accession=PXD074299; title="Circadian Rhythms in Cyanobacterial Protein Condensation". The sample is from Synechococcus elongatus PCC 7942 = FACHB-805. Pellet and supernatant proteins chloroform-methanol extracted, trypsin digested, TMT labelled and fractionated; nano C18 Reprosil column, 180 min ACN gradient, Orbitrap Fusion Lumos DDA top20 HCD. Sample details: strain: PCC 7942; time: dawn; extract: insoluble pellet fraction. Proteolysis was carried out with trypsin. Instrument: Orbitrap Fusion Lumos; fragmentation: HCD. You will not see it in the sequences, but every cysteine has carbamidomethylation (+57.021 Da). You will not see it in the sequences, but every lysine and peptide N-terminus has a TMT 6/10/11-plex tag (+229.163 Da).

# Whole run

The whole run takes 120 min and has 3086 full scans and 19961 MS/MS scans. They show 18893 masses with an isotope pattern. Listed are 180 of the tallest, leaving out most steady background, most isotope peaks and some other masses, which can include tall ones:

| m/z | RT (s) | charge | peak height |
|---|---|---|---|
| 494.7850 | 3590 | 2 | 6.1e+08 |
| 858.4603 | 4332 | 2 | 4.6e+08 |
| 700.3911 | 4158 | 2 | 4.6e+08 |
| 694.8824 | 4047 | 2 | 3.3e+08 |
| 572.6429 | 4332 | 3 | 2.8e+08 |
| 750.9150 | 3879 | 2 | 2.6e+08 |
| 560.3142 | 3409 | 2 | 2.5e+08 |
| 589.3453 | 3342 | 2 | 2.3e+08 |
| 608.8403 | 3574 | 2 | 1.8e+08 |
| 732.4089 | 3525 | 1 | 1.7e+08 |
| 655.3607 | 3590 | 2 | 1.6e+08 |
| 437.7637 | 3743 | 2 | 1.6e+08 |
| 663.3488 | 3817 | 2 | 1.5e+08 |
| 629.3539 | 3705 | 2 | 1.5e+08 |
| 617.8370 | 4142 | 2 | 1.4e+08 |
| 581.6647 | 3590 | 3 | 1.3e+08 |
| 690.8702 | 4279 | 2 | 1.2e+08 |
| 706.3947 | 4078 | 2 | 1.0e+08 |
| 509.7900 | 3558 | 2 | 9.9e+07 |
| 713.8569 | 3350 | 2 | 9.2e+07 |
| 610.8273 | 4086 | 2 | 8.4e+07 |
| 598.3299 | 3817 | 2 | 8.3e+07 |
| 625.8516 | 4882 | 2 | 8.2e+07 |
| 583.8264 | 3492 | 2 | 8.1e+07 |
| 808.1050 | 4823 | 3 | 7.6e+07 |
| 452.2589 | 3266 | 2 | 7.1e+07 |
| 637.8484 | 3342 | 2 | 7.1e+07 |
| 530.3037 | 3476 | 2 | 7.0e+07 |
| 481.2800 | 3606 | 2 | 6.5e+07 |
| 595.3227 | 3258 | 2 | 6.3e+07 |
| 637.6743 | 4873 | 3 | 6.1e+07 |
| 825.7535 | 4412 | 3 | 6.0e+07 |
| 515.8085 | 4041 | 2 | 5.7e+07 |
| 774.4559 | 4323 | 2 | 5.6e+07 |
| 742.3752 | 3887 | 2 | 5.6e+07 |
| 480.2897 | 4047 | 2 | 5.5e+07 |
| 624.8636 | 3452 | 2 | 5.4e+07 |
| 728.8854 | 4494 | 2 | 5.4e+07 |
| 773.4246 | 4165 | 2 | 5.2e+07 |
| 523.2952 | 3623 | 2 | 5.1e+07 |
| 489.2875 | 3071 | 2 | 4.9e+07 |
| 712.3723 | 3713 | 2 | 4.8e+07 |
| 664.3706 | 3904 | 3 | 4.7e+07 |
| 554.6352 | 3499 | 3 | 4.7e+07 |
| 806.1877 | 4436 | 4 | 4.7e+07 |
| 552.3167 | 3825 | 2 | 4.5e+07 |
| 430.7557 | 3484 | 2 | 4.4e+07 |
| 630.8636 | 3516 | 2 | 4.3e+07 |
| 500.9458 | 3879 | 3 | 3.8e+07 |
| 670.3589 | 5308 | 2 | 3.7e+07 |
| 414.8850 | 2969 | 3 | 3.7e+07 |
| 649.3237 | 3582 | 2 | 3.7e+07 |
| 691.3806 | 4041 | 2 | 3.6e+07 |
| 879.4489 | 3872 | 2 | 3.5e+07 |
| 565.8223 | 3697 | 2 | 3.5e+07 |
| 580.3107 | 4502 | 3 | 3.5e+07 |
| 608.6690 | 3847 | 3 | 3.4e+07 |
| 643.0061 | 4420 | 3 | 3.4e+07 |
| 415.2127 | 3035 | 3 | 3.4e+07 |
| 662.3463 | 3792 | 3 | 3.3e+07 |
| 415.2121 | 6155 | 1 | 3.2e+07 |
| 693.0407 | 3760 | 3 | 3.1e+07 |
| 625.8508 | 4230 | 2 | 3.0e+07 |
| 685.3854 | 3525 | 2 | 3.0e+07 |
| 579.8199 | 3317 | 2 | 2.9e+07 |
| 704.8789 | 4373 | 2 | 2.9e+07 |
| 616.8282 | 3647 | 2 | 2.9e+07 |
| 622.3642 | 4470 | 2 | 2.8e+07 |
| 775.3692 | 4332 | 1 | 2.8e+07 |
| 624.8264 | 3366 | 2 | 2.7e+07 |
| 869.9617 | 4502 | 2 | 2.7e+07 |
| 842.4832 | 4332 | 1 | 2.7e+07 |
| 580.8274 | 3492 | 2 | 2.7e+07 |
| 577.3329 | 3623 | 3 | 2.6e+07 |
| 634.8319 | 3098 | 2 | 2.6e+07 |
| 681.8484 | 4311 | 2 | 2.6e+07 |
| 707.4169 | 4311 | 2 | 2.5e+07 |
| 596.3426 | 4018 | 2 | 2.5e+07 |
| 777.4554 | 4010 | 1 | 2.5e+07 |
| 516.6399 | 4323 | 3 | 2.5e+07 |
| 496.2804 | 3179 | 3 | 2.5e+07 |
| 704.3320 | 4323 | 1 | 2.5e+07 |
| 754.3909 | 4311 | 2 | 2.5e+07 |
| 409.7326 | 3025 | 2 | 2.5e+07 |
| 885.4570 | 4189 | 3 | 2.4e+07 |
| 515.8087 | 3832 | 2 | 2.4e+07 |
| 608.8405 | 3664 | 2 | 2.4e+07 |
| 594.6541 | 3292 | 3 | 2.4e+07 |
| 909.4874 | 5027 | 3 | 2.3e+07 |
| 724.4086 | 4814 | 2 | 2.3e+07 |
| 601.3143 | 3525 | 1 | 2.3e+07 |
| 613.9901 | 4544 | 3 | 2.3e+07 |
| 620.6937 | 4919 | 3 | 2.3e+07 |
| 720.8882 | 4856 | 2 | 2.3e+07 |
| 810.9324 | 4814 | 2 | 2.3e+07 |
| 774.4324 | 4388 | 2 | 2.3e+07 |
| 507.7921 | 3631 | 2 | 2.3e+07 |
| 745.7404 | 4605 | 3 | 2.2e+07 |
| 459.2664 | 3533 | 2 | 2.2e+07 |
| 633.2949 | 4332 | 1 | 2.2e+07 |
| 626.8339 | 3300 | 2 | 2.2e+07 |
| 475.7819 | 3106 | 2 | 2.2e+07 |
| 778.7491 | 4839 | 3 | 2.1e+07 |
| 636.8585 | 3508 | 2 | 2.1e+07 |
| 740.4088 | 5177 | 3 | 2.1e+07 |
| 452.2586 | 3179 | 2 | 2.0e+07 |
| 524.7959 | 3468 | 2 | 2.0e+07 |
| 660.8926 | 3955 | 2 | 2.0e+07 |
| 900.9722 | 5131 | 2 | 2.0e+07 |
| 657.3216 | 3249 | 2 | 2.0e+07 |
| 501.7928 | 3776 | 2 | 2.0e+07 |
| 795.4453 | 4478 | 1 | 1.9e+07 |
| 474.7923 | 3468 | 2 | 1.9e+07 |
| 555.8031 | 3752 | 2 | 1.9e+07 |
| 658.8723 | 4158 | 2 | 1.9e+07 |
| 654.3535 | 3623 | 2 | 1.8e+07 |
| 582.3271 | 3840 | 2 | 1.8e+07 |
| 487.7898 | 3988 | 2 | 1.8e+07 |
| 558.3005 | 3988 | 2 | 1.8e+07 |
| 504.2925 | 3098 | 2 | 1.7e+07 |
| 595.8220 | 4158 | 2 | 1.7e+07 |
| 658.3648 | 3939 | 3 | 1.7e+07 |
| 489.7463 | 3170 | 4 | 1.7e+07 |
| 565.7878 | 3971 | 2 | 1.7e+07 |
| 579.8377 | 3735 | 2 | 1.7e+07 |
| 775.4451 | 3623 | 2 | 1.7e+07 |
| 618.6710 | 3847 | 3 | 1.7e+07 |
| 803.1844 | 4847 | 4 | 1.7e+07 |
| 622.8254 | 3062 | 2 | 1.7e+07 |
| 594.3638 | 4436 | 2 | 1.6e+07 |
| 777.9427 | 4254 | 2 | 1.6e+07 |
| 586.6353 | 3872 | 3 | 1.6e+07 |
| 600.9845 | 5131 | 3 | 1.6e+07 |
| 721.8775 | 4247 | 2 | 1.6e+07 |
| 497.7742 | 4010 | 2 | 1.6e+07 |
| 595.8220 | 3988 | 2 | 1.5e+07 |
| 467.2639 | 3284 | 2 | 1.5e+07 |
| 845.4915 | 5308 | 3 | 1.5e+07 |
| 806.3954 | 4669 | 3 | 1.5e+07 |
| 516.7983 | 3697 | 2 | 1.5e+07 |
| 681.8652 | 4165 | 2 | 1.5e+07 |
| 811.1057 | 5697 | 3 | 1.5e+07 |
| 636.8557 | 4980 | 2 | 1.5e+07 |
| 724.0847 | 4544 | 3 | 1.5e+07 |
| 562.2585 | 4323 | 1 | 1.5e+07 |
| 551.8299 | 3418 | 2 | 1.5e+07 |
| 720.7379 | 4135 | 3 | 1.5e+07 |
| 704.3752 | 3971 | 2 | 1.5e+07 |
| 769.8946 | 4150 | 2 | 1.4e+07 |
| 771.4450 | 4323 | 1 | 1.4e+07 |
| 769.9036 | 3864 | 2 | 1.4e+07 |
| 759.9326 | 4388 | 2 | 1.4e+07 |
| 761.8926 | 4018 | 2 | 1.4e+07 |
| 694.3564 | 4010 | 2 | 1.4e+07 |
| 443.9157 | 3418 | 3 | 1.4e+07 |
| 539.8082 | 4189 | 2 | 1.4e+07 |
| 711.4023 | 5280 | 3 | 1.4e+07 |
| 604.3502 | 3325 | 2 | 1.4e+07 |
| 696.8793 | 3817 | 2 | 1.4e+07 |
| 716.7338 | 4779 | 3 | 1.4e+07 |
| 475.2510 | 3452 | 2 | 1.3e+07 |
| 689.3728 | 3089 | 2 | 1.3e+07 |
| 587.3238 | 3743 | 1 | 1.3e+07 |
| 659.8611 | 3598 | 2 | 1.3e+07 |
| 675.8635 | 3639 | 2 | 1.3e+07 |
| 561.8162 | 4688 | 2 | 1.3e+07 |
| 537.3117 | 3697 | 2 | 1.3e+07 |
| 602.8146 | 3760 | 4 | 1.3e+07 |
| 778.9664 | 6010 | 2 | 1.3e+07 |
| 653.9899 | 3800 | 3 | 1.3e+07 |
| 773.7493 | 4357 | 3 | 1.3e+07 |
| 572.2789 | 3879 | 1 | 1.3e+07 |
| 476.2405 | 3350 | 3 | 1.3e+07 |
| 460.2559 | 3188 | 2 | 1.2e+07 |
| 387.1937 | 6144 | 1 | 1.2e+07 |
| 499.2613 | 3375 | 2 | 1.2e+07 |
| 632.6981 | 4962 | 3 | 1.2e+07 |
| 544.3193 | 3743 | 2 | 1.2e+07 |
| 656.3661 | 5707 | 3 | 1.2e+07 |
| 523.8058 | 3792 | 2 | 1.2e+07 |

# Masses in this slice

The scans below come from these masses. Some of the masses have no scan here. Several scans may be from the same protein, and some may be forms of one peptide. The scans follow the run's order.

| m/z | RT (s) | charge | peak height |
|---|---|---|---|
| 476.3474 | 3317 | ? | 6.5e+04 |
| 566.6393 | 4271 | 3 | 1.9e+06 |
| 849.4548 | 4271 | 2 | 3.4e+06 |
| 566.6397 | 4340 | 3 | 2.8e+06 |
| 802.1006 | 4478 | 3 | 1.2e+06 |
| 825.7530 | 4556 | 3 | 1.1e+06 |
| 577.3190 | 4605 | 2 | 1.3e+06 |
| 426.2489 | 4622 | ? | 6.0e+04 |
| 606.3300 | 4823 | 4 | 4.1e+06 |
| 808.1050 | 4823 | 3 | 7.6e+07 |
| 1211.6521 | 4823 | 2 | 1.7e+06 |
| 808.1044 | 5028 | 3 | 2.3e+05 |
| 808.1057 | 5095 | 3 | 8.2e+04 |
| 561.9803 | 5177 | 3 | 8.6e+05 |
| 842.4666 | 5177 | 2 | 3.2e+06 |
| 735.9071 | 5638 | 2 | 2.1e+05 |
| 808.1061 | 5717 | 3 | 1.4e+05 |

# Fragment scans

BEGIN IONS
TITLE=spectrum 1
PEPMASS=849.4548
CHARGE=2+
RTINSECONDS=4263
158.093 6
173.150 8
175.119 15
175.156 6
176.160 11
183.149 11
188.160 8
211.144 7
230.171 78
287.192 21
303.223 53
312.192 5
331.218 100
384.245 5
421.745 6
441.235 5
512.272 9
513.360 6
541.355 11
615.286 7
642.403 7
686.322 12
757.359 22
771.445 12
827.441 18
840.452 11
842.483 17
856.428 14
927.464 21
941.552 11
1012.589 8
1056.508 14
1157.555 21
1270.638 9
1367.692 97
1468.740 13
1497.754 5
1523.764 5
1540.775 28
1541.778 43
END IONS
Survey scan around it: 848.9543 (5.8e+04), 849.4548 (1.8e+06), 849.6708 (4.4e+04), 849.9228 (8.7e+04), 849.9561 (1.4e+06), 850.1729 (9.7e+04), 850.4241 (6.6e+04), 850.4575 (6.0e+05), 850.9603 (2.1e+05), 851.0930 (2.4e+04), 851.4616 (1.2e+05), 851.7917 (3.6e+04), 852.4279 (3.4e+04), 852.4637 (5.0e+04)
Best candidate: TPLTEAVAAAD(-18.01)SQGR (weak); alternatively TPLTEAVAAADS(-18.01)QGR (very weak)
Localization is not certain.
Source protein: C-phycocyanin alpha subunit (cpcA1, P13530) (or a close relative)
Marked peaks under the best match: 158.093 -> y1-17; 175.119 -> y1; 183.149 -> internal PL-28; 211.144 -> internal PL; 230.171 -> cleaved tag; 303.223 -> a1; 312.192 -> internal PLT; 331.218 -> b1; 441.235 -> internal PLTE; 512.272 -> internal PLTEA; 513.360 -> a3; 541.355 -> b3; 615.286 -> y6; 642.403 -> b4; 686.322 -> y7; 757.359 -> y8; 771.445 -> b5; 840.452 -> prec-18(2+); 842.483 -> b6; 856.428 -> y9; 927.464 -> y10; 941.552 -> b7; 1012.589 -> b8; 1056.508 -> y11; 1157.555 -> y12; 1270.638 -> y13; 1367.692 -> y14

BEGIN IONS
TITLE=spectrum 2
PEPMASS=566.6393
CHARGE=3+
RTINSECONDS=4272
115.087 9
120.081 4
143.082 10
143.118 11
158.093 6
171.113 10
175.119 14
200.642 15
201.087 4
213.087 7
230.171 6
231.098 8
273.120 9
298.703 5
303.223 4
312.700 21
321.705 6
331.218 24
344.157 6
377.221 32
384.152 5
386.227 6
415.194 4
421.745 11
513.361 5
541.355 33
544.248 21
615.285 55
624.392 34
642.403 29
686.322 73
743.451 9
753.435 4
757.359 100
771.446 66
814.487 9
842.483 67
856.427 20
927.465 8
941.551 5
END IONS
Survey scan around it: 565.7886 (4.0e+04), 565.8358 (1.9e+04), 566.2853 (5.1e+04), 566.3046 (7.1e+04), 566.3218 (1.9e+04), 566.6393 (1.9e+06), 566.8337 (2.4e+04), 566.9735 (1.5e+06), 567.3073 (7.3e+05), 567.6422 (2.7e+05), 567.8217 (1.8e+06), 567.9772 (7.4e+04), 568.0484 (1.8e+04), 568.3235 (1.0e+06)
Best candidate: TPLTEAVAAAD(-18.01)SQGR (weak); alternatively TPLTEAVAAADS(-18.01)QGR (very weak)
Localization is not certain.
Source protein: C-phycocyanin alpha subunit (cpcA1, P13530) (or a close relative)
Marked peaks under the best match: 115.087 -> internal AA-28; 143.082 -> internal AA; 143.118 -> internal AV-28; 158.093 -> y1-17; 171.113 -> internal AV; 175.119 -> y1; 201.087 -> internal EA; 213.087 -> internal TE-18; 230.171 -> cleaved tag; 231.098 -> internal TE; 273.120 -> internal SQG; 303.223 -> a1; 331.218 -> b1; 384.152 -> internal AD(-18.01)SQ; 513.361 -> a3; 541.355 -> b3; 544.248 -> y5; 615.285 -> y6; 624.392 -> b4-18; 642.403 -> b4; 686.322 -> y7; 743.451 -> a5; 753.435 -> b5-18; 757.359 -> y8; 771.446 -> b5; 814.487 -> a6; 842.483 -> b6; 856.427 -> y9; 927.465 -> y10; 941.551 -> b7

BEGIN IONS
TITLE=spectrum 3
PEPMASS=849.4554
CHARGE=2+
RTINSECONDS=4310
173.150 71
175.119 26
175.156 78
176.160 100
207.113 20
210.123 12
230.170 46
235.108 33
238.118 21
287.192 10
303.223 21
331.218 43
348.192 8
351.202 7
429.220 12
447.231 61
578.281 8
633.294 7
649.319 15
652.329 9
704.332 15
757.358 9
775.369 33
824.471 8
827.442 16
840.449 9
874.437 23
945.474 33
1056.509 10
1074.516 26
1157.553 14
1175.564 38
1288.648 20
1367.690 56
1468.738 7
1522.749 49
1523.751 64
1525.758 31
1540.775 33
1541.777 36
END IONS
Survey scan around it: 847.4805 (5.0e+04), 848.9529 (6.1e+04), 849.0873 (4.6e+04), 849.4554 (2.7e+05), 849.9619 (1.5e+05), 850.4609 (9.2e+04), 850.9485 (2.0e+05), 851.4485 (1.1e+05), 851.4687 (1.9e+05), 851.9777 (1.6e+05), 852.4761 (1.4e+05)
Best candidate: not identified

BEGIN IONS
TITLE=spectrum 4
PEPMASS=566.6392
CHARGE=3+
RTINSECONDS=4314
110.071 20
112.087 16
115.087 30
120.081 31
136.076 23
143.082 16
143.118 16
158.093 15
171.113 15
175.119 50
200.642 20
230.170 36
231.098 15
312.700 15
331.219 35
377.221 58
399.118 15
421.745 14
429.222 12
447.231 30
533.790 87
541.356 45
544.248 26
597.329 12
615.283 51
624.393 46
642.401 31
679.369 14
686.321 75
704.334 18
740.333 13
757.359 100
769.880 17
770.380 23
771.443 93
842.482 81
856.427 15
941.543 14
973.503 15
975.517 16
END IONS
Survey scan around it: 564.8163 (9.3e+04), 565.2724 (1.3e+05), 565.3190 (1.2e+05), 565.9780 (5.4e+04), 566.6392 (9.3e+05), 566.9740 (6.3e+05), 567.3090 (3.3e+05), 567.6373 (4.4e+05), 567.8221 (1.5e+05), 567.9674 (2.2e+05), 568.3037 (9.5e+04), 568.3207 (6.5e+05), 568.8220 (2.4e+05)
Best candidate: TPLTEAVAAAD(-18.01)SQGR (moderate); alternatively TPLTEAVAAADS(-18.01)QGR (very weak)
Localization is not certain.
Source protein: C-phycocyanin alpha subunit (cpcA1, P13530) (or a close relative)
Marked peaks under the best match: 112.087 -> R-17 immonium; 115.087 -> internal AA-28; 143.082 -> internal AA; 143.118 -> internal AV-28; 158.093 -> y1-17; 171.113 -> internal AV; 175.119 -> y1; 230.170 -> cleaved tag; 231.098 -> internal TE; 331.219 -> b1; 429.222 -> y4-18; 447.231 -> y4; 541.356 -> b3; 544.248 -> y5; 615.283 -> y6; 624.393 -> b4-18; 642.401 -> b4; 686.321 -> y7; 740.333 -> y8-17; 757.359 -> y8; 771.443 -> b5; 842.482 -> b6; 856.427 -> y9; 941.543 -> b7

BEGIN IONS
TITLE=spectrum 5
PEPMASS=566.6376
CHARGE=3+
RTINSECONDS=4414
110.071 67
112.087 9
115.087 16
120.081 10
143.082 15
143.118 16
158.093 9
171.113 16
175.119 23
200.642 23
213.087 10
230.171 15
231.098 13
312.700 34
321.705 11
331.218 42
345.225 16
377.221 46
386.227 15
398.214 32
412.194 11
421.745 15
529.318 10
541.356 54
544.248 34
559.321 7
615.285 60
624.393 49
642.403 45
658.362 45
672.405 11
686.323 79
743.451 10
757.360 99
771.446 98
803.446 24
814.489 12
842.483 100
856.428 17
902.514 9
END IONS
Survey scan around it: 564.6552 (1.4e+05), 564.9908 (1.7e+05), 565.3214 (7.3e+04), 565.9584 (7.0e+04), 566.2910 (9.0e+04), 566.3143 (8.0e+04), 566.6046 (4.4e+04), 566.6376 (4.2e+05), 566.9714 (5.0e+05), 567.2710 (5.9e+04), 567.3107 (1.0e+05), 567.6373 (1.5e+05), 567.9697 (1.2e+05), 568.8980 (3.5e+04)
Best candidate: TPLTEAVAAADS(-18.01)QGR (moderate); alternatively TPLTEAVAAAD(-18.01)SQGR (very weak)
Localization is not certain.
Source protein: C-phycocyanin alpha subunit (cpcA1, P13530) (or a close relative)
Marked peaks under the best match: 112.087 -> R-17 immonium; 115.087 -> internal AA-28; 143.082 -> internal AA; 143.118 -> internal AV-28; 158.093 -> y1-17; 171.113 -> internal AV; 175.119 -> y1; 213.087 -> internal TE-18; 230.171 -> cleaved tag; 231.098 -> internal TE; 331.218 -> b1; 412.194 -> y4-17; 541.356 -> b3; 544.248 -> y5; 615.285 -> y6; 624.393 -> b4-18; 642.403 -> b4; 686.323 -> y7; 743.451 -> a5; 757.360 -> y8; 771.446 -> b5; 814.489 -> a6; 842.483 -> b6; 856.428 -> y9

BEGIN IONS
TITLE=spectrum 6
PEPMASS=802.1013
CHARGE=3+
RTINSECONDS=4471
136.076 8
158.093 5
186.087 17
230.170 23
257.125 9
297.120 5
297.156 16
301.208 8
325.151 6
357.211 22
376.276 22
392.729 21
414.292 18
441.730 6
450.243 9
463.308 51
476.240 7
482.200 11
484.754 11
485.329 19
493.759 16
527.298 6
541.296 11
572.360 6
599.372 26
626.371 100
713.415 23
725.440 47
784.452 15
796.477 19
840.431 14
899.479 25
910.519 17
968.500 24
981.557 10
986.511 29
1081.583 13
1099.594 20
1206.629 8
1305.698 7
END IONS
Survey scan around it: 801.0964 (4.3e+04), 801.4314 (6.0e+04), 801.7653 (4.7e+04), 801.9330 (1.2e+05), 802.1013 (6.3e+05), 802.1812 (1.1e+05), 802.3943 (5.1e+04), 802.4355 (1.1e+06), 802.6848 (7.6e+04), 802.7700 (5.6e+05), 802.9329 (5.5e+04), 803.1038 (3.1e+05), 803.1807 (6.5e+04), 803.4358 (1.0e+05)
Best candidate: ALANNADSLVN(-17.03)GAANAVYSK (moderate)
Source protein: C-phycocyanin alpha subunit (cpcA1, P13530) (or a close relative), if the peptide is right
Marked peaks: 136.076 -> Y immonium; 158.093 -> internal AN-28; 186.087 -> internal AN; 230.170 -> cleaved tag; 257.125 -> internal AAN; 297.120 -> internal N(-17.03)GAA; 301.208 -> b1; 325.151 -> internal VN(-17.03)GA; 376.276 -> y1; 414.292 -> b2; 463.308 -> y2; 485.329 -> b3; 599.372 -> b4; 626.371 -> y3; 713.415 -> b5; 725.440 -> y4; 784.452 -> b6; 796.477 -> y5; 899.479 -> b7; 910.519 -> y6; 968.500 -> b8-18; 981.557 -> y7; 986.511 -> b8; 1081.583 -> b9-18; 1099.594 -> b9; 1206.629 -> y10; 1305.698 -> y11

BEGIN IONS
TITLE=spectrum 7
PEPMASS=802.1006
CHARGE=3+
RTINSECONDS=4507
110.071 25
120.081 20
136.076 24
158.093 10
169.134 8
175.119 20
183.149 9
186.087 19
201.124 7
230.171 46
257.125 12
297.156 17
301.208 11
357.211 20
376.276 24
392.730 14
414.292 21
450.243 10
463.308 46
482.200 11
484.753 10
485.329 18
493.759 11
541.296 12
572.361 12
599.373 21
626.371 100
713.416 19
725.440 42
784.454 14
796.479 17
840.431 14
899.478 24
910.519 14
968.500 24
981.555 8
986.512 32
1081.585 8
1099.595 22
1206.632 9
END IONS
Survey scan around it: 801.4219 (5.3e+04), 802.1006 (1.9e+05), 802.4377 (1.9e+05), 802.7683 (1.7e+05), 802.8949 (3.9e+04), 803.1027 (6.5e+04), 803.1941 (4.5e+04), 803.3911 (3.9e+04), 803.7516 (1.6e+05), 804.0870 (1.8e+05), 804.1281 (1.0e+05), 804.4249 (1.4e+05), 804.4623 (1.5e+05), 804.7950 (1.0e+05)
Best candidate: ALANNADSLVN(-17.03)GAANAVYSK (moderate)
Source protein: C-phycocyanin alpha subunit (cpcA1, P13530) (or a close relative), if the peptide is right
Marked peaks: 136.076 -> Y immonium; 158.093 -> internal AN-28; 186.087 -> internal AN; 201.124 -> internal SL; 230.171 -> cleaved tag; 257.125 -> internal AAN; 301.208 -> b1; 376.276 -> y1; 414.292 -> b2; 463.308 -> y2; 485.329 -> b3; 599.373 -> b4; 626.371 -> y3; 713.416 -> b5; 725.440 -> y4; 784.454 -> b6; 796.479 -> y5; 899.478 -> b7; 910.519 -> y6; 968.500 -> b8-18; 981.555 -> y7; 986.512 -> b8; 1081.585 -> b9-18; 1099.595 -> b9; 1206.632 -> y10

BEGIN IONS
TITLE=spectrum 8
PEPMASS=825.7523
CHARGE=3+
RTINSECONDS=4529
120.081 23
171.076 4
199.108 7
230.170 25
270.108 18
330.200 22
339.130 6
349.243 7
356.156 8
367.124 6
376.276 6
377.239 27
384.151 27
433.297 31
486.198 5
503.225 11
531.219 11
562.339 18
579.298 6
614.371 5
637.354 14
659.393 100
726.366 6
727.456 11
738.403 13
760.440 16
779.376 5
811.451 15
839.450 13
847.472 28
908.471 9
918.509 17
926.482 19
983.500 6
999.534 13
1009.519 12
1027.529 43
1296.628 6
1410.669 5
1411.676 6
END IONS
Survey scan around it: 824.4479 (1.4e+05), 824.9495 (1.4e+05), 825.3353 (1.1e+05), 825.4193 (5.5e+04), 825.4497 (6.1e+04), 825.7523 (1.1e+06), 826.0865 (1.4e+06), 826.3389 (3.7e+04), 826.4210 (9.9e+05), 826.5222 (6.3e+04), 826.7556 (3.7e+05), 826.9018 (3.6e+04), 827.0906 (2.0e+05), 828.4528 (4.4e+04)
Best candidate: FPYTTSTPGN(+0.98)NFASTPEGK (strong); alternatively FPYTTSTPGNN(+0.98)FASTPEGK (very weak)
Localization is not certain.
Source protein: C-phycocyanin alpha subunit (cpcA1, P13530) (or a close relative)
Marked peaks under the best match: 120.081 -> F immonium; 199.108 -> internal TP; 230.170 -> cleaved tag; 270.108 -> internal PGN(+0.98); 330.200 -> y4(2+); 349.243 -> a1; 376.276 -> y1; 377.239 -> b1; 384.151 -> internal PGN(+0.98)N; 433.297 -> y2; 531.219 -> internal PGN(+0.98)NF; 562.339 -> y3; 637.354 -> b3; 659.393 -> y4; 738.403 -> b4; 760.440 -> y5; 811.451 -> a5; 839.450 -> b5; 847.472 -> y6; 908.471 -> b6-18; 918.509 -> y7; 926.482 -> b6; 999.534 -> a7; 1009.519 -> b7-18; 1027.529 -> b7; 1296.628 -> b10; 1410.669 -> b11; 1411.676 -> b11 M+1

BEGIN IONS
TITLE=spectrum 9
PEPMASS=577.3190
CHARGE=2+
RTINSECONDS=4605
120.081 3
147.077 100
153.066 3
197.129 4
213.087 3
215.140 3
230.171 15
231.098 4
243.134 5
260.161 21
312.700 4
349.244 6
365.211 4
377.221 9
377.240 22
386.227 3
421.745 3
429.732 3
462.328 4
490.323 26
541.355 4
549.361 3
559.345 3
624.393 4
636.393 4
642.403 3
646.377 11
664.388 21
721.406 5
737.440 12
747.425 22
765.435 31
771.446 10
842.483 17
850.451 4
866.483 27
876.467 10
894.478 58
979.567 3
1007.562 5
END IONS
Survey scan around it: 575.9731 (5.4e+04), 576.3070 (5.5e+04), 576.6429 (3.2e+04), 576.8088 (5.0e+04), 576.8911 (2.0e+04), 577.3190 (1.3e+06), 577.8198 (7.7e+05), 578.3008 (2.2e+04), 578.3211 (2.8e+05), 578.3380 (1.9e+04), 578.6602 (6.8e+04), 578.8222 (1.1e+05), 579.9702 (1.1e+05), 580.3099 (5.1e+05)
Best candidate: FLSSTELQ (very strong)
Source protein: C-phycocyanin alpha subunit (cpcA1, P13530)
Marked peaks: 120.081 -> F immonium; 147.077 -> y1; 213.087 -> internal TE-18; 230.171 -> cleaved tag; 231.098 -> internal TE; 243.134 -> y2-17; 260.161 -> y2; 349.244 -> a1; 377.240 -> b1; 462.328 -> a2; 490.323 -> b2; 549.361 -> a3; 559.345 -> b3-18; 636.393 -> a4; 646.377 -> b4-18; 664.388 -> b4; 737.440 -> a5; 747.425 -> b5-18; 765.435 -> b5; 866.483 -> a6; 876.467 -> b6-18; 894.478 -> b6; 979.567 -> a7; 1007.562 -> b7

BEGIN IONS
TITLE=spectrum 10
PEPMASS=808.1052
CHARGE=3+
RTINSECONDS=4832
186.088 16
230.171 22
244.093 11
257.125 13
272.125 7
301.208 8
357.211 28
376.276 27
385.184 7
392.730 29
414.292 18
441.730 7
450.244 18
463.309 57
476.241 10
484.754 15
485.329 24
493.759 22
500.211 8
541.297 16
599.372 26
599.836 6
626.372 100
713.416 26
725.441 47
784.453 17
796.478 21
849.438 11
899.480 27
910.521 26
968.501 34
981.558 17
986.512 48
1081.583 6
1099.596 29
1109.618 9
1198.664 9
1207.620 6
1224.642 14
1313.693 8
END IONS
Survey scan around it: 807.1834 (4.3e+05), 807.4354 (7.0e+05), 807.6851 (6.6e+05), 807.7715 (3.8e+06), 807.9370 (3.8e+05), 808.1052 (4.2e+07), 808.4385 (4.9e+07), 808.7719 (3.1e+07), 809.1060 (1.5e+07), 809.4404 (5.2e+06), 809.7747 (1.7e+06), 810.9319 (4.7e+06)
Best candidate: ALANNADSLVN(+0.98)GAANAVYSK (very strong)
Source protein: C-phycocyanin alpha subunit (cpcA1, P13530) (or a close relative)
Marked peaks: 186.088 -> internal AN; 230.171 -> cleaved tag; 244.093 -> internal N(+0.98)GA; 257.125 -> internal AAN; 272.125 -> internal VN(+0.98)G; 301.208 -> b1; 376.276 -> y1; 414.292 -> b2; 463.309 -> y2; 485.329 -> b3; 599.372 -> b4; 626.372 -> y3; 713.416 -> b5; 725.441 -> y4; 784.453 -> b6; 796.478 -> y5; 899.480 -> b7; 910.521 -> y6; 968.501 -> b8-18; 981.558 -> y7; 986.512 -> b8; 1081.583 -> b9-18; 1099.596 -> b9; 1109.618 -> y9; 1198.664 -> b10; 1207.620 -> y10-17; 1224.642 -> y10; 1313.693 -> b11

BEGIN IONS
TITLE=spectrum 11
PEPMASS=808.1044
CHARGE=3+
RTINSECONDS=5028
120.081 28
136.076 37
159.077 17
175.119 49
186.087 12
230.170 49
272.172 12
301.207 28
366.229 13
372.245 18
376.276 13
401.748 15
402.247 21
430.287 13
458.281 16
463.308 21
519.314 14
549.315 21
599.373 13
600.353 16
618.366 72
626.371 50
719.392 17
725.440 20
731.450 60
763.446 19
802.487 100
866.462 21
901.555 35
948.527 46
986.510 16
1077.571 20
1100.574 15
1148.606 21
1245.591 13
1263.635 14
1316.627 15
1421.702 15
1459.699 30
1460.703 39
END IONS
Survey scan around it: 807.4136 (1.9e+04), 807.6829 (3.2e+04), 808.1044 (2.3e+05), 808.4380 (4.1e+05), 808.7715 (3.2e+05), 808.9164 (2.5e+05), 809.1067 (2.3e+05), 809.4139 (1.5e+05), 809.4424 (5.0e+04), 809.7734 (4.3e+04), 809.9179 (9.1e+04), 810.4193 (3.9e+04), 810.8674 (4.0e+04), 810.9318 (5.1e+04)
Same precursor as scan 10, but 3 min later. The peaks in common include that scan's b1, b4, b8, y1, y2, y3 and y4.
Best candidate: ALANNADSLVN(+0.98)GAANAVYSK (weak); alternatively ALAN(+0.98)NADSLVNGAANAVYSK (very weak); alternatively ALANN(+0.98)ADSLVNGAANAVYSK (very weak); alternatively ALANNADSLVNGAAN(+0.98)AVYSK (very weak)
Localization is not certain.
Source protein: C-phycocyanin alpha subunit (cpcA1, P13530) (or a close relative), if the peptide is right
Marked peaks under the best match: 136.076 -> Y immonium; 230.170 -> cleaved tag; 301.207 -> b1; 376.276 -> y1; 463.308 -> y2; 599.373 -> b4; 626.371 -> y3; 725.440 -> y4; 986.510 -> b8

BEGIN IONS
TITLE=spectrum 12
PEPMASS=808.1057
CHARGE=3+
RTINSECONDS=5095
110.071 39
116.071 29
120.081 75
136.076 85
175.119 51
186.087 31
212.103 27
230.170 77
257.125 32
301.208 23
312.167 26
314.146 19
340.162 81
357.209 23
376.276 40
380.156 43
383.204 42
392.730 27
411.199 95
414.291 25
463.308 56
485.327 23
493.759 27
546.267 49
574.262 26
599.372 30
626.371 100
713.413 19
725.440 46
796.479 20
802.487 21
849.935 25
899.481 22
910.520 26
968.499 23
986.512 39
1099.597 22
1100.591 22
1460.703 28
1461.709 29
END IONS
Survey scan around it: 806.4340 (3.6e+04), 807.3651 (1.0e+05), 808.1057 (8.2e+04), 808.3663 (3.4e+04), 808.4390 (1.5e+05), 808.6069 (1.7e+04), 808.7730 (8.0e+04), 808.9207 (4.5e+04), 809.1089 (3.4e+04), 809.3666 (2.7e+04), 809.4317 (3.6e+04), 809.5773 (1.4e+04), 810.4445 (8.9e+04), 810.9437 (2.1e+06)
The same precursor as scan 10, but 4 min later. The peaks in common include that scan's b8, b9, y1, y2, y3, y4, y5 and y6.
Best candidate: ALANNADSLVN(+0.98)GAANAVYSK (strong)
Source protein: C-phycocyanin alpha subunit (cpcA1, P13530) (or a close relative)
Marked peaks: 136.076 -> Y immonium; 230.170 -> cleaved tag; 257.125 -> internal AAN; 301.208 -> b1; 314.146 -> internal GAAN; 376.276 -> y1; 414.291 -> b2; 463.308 -> y2; 485.327 -> b3; 599.372 -> b4; 626.371 -> y3; 713.413 -> b5; 725.440 -> y4; 796.479 -> y5; 899.481 -> b7; 910.520 -> y6; 968.499 -> b8-18; 986.512 -> b8; 1099.597 -> b9; 1100.591 -> b9 M+1

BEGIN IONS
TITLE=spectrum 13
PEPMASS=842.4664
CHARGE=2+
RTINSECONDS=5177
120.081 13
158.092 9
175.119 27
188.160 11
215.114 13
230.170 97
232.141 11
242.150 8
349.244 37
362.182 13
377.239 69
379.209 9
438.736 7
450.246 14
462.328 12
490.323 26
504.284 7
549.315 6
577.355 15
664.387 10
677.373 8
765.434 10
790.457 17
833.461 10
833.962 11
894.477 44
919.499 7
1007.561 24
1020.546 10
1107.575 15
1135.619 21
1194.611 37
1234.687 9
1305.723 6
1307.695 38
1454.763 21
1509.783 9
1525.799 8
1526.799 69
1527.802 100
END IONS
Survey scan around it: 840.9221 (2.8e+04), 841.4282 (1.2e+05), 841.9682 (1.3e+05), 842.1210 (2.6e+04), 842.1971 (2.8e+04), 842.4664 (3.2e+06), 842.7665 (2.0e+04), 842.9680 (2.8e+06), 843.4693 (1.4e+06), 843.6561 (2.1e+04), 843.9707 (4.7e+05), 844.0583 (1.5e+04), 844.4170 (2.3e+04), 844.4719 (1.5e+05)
Relative to scan 9, the neutral mass is about 530.29 Da heavier. Shared peaks include that scan's b1, b2, b4, b5, b6 and b7. Moved by the same mass: that scan's y1 to 677.373 (y6 here), y2 to 790.457 (y7 here).
Best candidate: FLSSTELQVAFGR (very strong)
Source protein: C-phycocyanin alpha subunit (cpcA1, P13530)
Marked peaks: 120.081 -> F immonium; 158.092 -> y1-17; 175.119 -> y1; 215.114 -> y2-17; 230.170 -> cleaved tag; 232.141 -> y2; 242.150 -> internal LQ; 349.244 -> a1; 362.182 -> y3-17; 377.239 -> b1; 379.209 -> y3; 450.246 -> y4; 462.328 -> a2; 490.323 -> b2; 549.315 -> y5; 577.355 -> b3; 664.387 -> b4; 677.373 -> y6; 765.434 -> b5; 790.457 -> y7; 833.461 -> prec-18(2+); 833.962 -> prec-18(2+) M+1; 894.477 -> b6; 919.499 -> y8; 1007.561 -> b7; 1020.546 -> y9; 1107.575 -> y10; 1135.619 -> b8; 1194.611 -> y11; 1234.687 -> b9; 1305.723 -> b10; 1307.695 -> y12

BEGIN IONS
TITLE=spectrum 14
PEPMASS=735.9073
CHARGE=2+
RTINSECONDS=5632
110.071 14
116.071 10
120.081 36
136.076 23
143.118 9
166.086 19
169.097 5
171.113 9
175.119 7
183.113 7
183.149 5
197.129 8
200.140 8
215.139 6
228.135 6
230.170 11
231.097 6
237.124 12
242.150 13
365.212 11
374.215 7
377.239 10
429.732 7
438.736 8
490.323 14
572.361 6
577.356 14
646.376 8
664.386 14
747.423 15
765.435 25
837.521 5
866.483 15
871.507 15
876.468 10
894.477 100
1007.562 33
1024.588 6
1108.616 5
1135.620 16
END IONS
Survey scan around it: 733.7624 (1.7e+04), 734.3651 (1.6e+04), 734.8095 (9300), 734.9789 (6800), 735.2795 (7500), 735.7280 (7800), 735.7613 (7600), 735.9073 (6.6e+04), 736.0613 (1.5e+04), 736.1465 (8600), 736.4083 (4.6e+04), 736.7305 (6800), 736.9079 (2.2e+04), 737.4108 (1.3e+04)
Compared with scan 13, this peptide measures about 213.12 Da lighter. Shared peaks include that scan's b1, b2, b3, b4, b5, b6, b7 and b8. Shifted by that mass: scan 13's y3 to 166.086 (y1 here), y4 to 237.124 (y2 here).
Best candidate: FLSSTELQVAF (very strong)
Source protein: C-phycocyanin alpha subunit (cpcA1, P13530)
Marked peaks: 120.081 -> F immonium; 143.118 -> internal VA-28; 166.086 -> y1; 171.113 -> internal VA; 200.140 -> internal QV-28; 228.135 -> internal QV; 230.170 -> cleaved tag; 231.097 -> internal TE; 237.124 -> y2; 242.150 -> internal LQ; 377.239 -> b1; 490.323 -> b2; 577.356 -> b3; 646.376 -> b4-18; 664.386 -> b4; 747.423 -> b5-18; 765.435 -> b5; 866.483 -> a6; 876.468 -> b6-18; 894.477 -> b6; 1007.562 -> b7; 1135.620 -> b8

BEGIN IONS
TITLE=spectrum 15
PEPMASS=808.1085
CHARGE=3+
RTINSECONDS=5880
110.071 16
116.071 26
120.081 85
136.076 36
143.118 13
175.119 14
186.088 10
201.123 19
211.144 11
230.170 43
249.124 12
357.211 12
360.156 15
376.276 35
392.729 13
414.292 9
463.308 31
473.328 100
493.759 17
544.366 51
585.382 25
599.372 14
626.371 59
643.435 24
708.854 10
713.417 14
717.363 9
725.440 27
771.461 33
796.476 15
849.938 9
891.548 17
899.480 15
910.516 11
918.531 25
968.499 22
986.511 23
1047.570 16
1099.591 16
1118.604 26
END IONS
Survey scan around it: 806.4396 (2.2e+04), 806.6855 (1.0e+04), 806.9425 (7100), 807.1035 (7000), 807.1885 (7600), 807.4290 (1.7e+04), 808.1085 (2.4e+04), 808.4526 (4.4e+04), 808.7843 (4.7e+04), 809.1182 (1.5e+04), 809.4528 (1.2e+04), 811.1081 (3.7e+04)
Best candidate: ALANNADSLVNGAANAVYSK as its M+1 isotope (moderate); alternatively ALANNADSLVN(+0.98)GAANAVYSK (very weak)
Source protein: C-phycocyanin alpha subunit (cpcA1, P13530) (or a close relative)
Marked peaks under the best match: 136.076 -> Y immonium; 230.170 -> cleaved tag; 376.276 -> y1; 414.292 -> b2; 463.308 -> y2; 599.372 -> b4; 626.371 -> y3; 713.417 -> b5; 725.440 -> y4; 796.476 -> y5; 899.480 -> b7; 910.516 -> y6; 968.499 -> b8-18; 986.511 -> b8; 1099.591 -> b9

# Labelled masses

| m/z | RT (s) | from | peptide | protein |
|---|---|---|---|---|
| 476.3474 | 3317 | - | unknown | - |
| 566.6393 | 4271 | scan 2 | TPLTEAVAAAD(-18.01)SQGR (site uncertain) | cpcA1 (or a close relative) |
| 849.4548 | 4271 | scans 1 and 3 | TPLTEAVAAAD(-18.01)SQGR (site uncertain) | cpcA1 (or a close relative) |
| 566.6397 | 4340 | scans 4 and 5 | TPLTEAVAAAD(-18.01)SQGR (site uncertain) | cpcA1 (or a close relative) |
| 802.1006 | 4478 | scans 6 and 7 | ALANNADSLVN(-17.03)GAANAVYSK (uncertain) | cpcA1 (or a close relative), if the peptide is right |
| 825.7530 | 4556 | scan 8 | FPYTTSTPGN(+0.98)NFASTPEGK (site uncertain) | cpcA1 (or a close relative) |
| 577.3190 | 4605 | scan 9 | FLSSTELQ | cpcA1 |
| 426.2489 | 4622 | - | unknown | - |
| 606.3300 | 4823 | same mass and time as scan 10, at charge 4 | ALANNADSLVN(+0.98)GAANAVYSK | cpcA1 (or a close relative) |
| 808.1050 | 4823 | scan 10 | ALANNADSLVN(+0.98)GAANAVYSK | cpcA1 (or a close relative) |
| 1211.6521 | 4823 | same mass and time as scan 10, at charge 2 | ALANNADSLVN(+0.98)GAANAVYSK | cpcA1 (or a close relative) |
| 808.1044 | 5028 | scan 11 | ALANNADSLVN(+0.98)GAANAVYSK (uncertain) | cpcA1 (or a close relative), if the peptide is right |
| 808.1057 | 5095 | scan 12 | ALANNADSLVN(+0.98)GAANAVYSK | cpcA1 (or a close relative) |
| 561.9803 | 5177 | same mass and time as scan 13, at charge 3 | FLSSTELQVAFGR | cpcA1 |
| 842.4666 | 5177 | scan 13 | FLSSTELQVAFGR | cpcA1 |
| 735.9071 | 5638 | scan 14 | FLSSTELQVAF | cpcA1 |
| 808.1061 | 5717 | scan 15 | ALANNADSLVNGAANAVYSK as its M+1 isotope (modification uncertain) | cpcA1 (or a close relative) |

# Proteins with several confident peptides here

- Scans 1, 2, 4, 5, 8, 9, 10, 12, 13, 14 and 15: 6 peptides of C-phycocyanin alpha subunit (cpcA1, P13530). These scans cover residues 4-31 and 44-82 of its 163 residues. 3 of the peptides could also come from a close relative. Scans 6, 7 and 11 may belong here too.